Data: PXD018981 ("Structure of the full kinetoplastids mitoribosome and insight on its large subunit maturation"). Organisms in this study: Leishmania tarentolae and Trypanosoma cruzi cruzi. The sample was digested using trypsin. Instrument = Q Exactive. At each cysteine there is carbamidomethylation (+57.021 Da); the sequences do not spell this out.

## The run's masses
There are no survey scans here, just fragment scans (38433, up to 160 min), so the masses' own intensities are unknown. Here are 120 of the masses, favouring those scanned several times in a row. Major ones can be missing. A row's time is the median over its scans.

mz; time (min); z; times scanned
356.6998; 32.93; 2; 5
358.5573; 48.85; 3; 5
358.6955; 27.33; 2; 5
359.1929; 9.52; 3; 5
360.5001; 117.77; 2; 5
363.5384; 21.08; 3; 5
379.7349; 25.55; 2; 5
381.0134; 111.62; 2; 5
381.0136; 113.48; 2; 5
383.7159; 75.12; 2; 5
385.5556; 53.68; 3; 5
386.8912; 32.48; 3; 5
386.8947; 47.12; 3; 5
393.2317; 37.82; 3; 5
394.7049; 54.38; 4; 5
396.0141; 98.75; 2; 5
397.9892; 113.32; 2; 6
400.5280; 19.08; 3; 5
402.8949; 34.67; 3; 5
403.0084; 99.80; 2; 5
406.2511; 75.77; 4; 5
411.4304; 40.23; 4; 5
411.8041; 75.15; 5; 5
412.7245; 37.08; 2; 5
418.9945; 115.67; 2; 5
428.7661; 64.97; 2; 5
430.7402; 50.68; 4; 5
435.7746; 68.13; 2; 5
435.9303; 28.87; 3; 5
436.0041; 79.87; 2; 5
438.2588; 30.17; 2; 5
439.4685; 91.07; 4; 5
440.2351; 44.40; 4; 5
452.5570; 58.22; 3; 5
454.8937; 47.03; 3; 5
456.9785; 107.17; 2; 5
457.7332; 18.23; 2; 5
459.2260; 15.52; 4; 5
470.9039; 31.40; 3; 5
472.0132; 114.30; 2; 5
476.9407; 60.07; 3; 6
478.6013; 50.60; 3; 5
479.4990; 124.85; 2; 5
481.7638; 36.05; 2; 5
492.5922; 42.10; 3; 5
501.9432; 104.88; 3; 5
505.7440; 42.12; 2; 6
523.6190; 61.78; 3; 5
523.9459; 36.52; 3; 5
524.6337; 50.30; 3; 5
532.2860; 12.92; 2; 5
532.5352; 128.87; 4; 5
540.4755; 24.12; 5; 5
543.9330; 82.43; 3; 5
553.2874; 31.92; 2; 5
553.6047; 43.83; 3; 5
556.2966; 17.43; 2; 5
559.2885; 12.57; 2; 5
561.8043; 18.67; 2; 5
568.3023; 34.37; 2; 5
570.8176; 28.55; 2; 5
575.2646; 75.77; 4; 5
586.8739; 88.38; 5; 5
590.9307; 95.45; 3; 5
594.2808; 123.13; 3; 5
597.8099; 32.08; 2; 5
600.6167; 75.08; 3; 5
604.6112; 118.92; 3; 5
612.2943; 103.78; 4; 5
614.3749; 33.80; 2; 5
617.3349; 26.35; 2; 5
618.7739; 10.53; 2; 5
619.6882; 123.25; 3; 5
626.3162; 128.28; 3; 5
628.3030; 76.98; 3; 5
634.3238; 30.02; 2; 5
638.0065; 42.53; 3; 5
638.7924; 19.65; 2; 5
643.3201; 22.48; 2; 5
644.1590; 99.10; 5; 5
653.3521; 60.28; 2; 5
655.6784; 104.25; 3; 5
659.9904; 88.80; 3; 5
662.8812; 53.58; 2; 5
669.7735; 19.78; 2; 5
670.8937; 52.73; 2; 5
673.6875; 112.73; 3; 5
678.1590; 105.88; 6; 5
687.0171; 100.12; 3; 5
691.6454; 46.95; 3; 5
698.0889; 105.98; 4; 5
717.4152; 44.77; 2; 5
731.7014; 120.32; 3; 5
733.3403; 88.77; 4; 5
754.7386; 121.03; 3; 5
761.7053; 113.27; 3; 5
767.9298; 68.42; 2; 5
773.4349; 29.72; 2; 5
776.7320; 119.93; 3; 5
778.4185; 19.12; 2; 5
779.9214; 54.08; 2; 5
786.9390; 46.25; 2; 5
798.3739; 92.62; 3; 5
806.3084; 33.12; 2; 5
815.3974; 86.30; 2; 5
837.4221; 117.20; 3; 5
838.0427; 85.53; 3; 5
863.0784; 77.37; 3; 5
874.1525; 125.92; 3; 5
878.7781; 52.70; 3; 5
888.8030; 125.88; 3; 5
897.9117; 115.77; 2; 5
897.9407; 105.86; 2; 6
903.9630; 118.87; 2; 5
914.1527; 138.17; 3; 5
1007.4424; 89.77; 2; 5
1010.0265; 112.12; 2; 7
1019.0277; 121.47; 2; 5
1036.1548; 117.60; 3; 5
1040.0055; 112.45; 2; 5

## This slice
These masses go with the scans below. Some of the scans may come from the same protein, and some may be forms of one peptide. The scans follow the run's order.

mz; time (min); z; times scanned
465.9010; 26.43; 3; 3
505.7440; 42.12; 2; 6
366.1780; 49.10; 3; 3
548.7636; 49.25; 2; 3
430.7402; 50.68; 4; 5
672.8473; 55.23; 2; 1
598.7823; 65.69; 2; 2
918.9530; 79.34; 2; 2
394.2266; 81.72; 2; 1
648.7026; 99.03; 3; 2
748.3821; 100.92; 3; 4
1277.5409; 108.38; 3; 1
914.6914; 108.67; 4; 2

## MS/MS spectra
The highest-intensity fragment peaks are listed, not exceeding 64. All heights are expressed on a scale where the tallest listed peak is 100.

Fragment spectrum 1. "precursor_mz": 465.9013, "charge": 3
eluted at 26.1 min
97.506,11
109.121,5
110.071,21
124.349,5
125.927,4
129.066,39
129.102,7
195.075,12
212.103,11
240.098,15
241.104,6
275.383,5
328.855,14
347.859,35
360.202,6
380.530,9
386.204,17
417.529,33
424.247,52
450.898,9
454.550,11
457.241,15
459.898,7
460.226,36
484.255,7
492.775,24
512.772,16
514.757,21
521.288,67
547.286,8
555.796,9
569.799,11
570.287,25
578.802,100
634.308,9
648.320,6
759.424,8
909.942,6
Peptide: QQLSSYAADKER (70%)
Source protein: Antigenic lectin-2 (Q1ZY26, Trypanosoma cruzi), if the peptide is right
Fragment annotation: {"547.286": "y4", "570.287": "y10++", "380.530": "y10+++", "634.308": "y11++", "457.241": "b4", "240.098": "b2-NH3", "459.898": "precursor-H2O+++", "460.226": "precursor-NH3+++"}

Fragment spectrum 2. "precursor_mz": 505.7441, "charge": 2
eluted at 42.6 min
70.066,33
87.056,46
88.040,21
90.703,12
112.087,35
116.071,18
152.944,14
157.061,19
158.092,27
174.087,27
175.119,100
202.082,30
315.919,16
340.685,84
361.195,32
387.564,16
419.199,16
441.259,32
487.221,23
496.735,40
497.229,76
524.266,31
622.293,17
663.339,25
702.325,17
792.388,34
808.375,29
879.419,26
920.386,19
Peptide: NSERYWR (95%)
Source protein: Uncharacterized protein (ECC02_003325, A0A7J6YAK2, Trypanosoma cruzi)
Fragment annotation: {"175.119": "y1", "361.195": "y2", "524.266": "y3", "340.685": "y4++", "202.082": "b2", "487.221": "b4", "158.092": "y1-NH3", "663.339": "y4-NH3", "792.388": "y5-NH3", "879.419": "y6-NH3", "87.056": "a1", "174.087": "a2", "496.735": "precursor-H2O++", "497.229": "precursor-NH3++", "112.087": "R-NH3 immonium"}

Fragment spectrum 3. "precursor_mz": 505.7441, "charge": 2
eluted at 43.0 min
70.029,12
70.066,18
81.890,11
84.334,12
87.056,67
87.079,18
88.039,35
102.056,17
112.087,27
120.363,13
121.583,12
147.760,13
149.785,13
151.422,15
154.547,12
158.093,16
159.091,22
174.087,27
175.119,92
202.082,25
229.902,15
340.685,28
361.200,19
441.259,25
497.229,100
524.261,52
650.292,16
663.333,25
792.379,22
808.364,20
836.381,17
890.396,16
The same precursor as scan 2 and at about the same time. Recurring here: that scan's b2, y1, y2, y3 and y4++.
Peptide: NSERYWR (98%)
Source protein: Uncharacterized protein (ECC02_003325, A0A7J6YAK2, Trypanosoma cruzi)
Fragment annotation: {"175.119": "y1", "361.200": "y2", "524.261": "y3", "340.685": "y4++", "202.082": "b2", "650.292": "b5", "836.381": "b6", "158.093": "y1-NH3", "663.333": "y4-NH3", "792.379": "y5-NH3", "87.056": "a1", "174.087": "a2", "497.229": "precursor-NH3++", "102.056": "E immonium", "112.087": "R-NH3 immonium", "159.091": "W immonium"}

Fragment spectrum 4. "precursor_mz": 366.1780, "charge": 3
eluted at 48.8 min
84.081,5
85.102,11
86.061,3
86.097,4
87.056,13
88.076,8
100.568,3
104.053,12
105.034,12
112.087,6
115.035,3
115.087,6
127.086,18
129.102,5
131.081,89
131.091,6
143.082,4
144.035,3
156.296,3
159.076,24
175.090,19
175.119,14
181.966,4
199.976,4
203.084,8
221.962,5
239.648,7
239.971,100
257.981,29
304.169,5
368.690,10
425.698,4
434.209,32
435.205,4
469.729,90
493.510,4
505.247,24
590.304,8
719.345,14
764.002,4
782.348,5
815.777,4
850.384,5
Peptide: SAAMEEFRR (99%)
Source protein: Uncharacterized protein (ECC02_003325, A0A7J6YAK2, Trypanosoma cruzi)
Fragment annotation: {"175.119": "y1", "239.648": "y3++", "304.169": "y4++", "368.690": "y5++", "434.209": "y6++", "469.729": "y7++", "505.247": "y8++", "159.076": "b2", "590.304": "y4-NH3", "719.345": "y5-NH3", "850.384": "y6-NH3", "425.698": "y6-NH3++", "131.081": "a2", "115.087": "AA-CO internal", "143.082": "AA internal", "175.090": "AM-CO internal", "203.084": "AM internal", "104.053": "M immonium", "112.087": "R-NH3 immonium"}

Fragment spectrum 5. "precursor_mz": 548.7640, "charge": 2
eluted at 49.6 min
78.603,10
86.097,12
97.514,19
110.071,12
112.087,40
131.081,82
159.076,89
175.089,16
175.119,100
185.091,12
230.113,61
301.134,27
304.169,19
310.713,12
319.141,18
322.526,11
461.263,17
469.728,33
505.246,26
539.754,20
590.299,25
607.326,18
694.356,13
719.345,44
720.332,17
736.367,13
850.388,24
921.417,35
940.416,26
The same neutral mass as scan 4, in a different charge state. Shared peaks include that scan's b2, y1, y4++, y7++ and y8++.
Peptide: SAAMEEFRR (99%)
Source protein: Uncharacterized protein (ECC02_003325, A0A7J6YAK2, Trypanosoma cruzi)
Fragment annotation: {"175.119": "y1", "607.326": "y4", "304.169": "y4++", "736.367": "y5", "469.728": "y7++", "505.246": "y8++", "159.076": "b2", "230.113": "b3", "461.263": "y3-NH3", "590.299": "y4-NH3", "719.345": "y5-NH3", "850.388": "y6-NH3", "921.417": "y7-NH3", "131.081": "a2", "539.754": "precursor-H2O++", "112.087": "R-NH3 immonium"}

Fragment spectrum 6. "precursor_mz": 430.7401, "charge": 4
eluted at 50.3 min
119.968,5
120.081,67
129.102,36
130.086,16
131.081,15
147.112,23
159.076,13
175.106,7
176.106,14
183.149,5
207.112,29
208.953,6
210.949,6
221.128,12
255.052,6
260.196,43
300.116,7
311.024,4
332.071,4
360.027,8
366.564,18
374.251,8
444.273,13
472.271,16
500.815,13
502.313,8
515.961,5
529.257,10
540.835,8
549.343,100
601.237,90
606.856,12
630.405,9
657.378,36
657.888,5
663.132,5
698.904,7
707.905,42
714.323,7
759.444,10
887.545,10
Peptide: none found

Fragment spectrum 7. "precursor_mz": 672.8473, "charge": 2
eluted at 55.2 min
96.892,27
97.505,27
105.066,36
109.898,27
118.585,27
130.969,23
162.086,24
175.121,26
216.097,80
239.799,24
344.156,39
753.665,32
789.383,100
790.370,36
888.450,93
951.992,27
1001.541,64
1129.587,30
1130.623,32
Peptide: SQQLVNENSVAR (90%)
Source protein: DUF4460 domain-containing protein (C3747_126g128, A0A2V2WDG6, Trypanosoma cruzi)
Fragment annotation: {"175.121": "y1", "789.383": "y7", "888.450": "y8", "1001.541": "y9", "1129.587": "y10", "216.097": "b2", "344.156": "b3"}

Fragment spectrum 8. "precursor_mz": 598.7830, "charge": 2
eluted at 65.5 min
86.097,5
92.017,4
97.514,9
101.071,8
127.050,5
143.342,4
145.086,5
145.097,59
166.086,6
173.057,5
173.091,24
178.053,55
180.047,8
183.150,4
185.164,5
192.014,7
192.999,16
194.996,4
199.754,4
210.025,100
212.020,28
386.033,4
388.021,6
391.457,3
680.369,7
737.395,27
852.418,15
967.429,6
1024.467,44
Peptide: TAGDDGGVRTTF (99%)
Source protein: Uncharacterized protein (ECC02_003325, A0A7J6YAK2, Trypanosoma cruzi)
Fragment annotation: {"166.086": "y1", "680.369": "y6", "737.395": "y7", "852.418": "y8", "1024.467": "y10", "173.091": "b2", "145.097": "a2"}

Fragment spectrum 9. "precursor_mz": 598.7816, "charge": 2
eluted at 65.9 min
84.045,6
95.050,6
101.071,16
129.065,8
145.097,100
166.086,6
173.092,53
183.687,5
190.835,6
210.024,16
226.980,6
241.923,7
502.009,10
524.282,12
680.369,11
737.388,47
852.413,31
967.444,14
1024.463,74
Same precursor as scan 8 and at about the same time. Shared peaks include scan 8's b2, y1, y6, y7, y8 and y10.
Peptide: TAGDDGGVRTTF (99%)
Source protein: Uncharacterized protein (ECC02_003325, A0A7J6YAK2, Trypanosoma cruzi)
Fragment annotation: {"166.086": "y1", "524.282": "y4", "680.369": "y6", "737.388": "y7", "852.413": "y8", "967.444": "y9", "1024.463": "y10", "173.092": "b2", "145.097": "a2", "101.071": "AG-CO internal", "129.065": "AG internal"}

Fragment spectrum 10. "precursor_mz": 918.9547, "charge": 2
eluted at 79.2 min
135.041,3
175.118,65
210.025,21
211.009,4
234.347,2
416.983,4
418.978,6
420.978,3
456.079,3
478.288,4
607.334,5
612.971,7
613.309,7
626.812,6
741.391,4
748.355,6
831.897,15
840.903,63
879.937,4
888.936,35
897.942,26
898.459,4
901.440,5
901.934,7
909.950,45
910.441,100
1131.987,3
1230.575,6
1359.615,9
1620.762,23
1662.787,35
Peptide: VLENERSAAMEEFRR (90%)
Source protein: Uncharacterized protein (ECC02_003325, A0A7J6YAK2, Trypanosoma cruzi)
Fragment annotation: {"175.118": "y1", "478.288": "y3", "607.334": "y4", "626.812": "y10++", "748.355": "y12++", "741.391": "b6", "1230.575": "b11", "1359.615": "b12", "1662.787": "b14", "831.897": "b14++", "909.950": "precursor-H2O++", "910.441": "precursor-NH3++"}

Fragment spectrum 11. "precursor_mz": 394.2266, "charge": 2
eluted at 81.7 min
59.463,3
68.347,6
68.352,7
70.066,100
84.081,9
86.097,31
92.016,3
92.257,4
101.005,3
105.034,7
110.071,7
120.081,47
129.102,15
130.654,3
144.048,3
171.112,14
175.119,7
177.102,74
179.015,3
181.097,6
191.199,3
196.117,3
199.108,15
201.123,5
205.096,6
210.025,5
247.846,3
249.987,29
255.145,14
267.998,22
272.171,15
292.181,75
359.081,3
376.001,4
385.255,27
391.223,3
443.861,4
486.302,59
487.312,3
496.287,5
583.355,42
Peptide: GFPTIPR (85%)
Source protein: DUF4460 domain-containing protein (C3747_126g128, A0A2V2WDG6, Trypanosoma cruzi)
Fragment annotation: {"175.119": "y1", "272.171": "y2", "385.255": "y3", "486.302": "y4", "583.355": "y5", "292.181": "y5++", "205.096": "b2", "255.145": "y2-NH3", "177.102": "a2", "171.112": "PT-CO internal", "181.097": "PT-H2O internal", "199.108": "PT internal", "70.066": "P immonium", "86.097": "L/I immonium", "120.081": "F immonium"}

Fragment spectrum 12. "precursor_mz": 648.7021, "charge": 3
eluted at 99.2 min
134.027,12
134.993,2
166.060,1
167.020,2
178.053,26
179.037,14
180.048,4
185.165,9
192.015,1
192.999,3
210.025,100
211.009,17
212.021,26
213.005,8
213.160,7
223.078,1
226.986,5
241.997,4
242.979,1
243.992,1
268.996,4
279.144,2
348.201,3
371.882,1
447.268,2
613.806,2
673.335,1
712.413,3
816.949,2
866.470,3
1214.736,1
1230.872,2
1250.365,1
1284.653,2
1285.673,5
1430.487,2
Peptide: LVVIQTQEVLALSFNNR (40%)
Source protein: Uncharacterized protein (ECC02_006213, A0A7J6Y210, Trypanosoma cruzi), if the peptide is right
Fragment annotation: {"816.949": "y14++", "866.470": "y15++", "213.160": "b2", "185.165": "a2"}

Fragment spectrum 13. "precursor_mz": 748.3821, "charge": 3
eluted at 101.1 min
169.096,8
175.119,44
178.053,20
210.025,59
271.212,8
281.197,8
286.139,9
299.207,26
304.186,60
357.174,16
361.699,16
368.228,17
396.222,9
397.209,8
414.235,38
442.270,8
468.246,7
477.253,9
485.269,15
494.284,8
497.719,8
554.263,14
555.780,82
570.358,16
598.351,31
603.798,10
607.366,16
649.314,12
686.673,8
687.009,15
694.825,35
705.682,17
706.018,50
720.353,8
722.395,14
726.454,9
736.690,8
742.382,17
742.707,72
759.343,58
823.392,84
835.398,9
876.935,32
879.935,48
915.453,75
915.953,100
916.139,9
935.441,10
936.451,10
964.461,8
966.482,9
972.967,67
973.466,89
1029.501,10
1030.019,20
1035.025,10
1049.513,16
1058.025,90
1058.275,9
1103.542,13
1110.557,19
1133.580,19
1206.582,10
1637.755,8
Peptide: no confident match

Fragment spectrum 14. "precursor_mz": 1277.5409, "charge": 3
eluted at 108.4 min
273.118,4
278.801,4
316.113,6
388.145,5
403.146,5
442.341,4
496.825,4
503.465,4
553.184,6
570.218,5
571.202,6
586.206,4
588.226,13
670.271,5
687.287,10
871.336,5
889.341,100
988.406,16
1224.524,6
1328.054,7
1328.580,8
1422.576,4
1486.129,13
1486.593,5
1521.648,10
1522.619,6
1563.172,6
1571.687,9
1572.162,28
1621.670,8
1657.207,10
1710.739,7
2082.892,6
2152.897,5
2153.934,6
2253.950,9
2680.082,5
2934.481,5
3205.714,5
Peptide: no reliable match

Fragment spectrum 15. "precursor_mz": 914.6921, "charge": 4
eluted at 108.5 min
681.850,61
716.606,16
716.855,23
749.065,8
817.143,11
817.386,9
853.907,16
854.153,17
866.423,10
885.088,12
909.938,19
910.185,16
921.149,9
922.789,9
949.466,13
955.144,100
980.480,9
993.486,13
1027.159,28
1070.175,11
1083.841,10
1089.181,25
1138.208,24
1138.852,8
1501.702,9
Peptide: no peptide assigned

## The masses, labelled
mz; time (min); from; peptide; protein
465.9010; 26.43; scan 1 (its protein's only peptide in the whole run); QQLSSYAADKER (uncertain); Antigenic lectin-2 (Q1ZY26), if the peptide is right (rests on one peptide)
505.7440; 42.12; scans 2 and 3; NSERYWR; Uncharacterized protein (A0A7J6YAK2)
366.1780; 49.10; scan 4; SAAMEEFRR; Uncharacterized protein (A0A7J6YAK2)
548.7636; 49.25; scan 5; SAAMEEFRR; Uncharacterized protein (A0A7J6YAK2)
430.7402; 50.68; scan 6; unlabelled; -
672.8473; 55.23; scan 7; SQQLVNENSVAR; DUF4460 domain-containing protein (A0A2V2WDG6)
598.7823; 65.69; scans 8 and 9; TAGDDGGVRTTF; Uncharacterized protein (A0A7J6YAK2)
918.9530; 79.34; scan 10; VLENERSAAMEEFRR; Uncharacterized protein (A0A7J6YAK2)
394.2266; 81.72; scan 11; GFPTIPR; DUF4460 domain-containing protein (A0A2V2WDG6)
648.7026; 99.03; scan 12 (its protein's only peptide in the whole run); LVVIQTQEVLALSFNNR (only a guess); Uncharacterized protein (A0A7J6Y210), if the peptide is right (rests on one peptide)
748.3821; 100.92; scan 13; unlabelled; -
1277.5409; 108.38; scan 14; unlabelled; -
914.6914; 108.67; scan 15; unlabelled; -

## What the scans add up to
- Scans 2, 3, 4, 5, 8, 9 and 10: 4 peptides of Uncharacterized protein (ECC02_003325, A0A7J6YAK2, Trypanosoma cruzi). These scans cover residues 1672-1693 and 1766-1777 of its 1827 residues.
- Scans 7 and 11: 2 peptides of DUF4460 domain-containing protein (C3747_126g128, A0A2V2WDG6, Trypanosoma cruzi). These scans cover residues 23-34 and 662-668 of its 674 residues.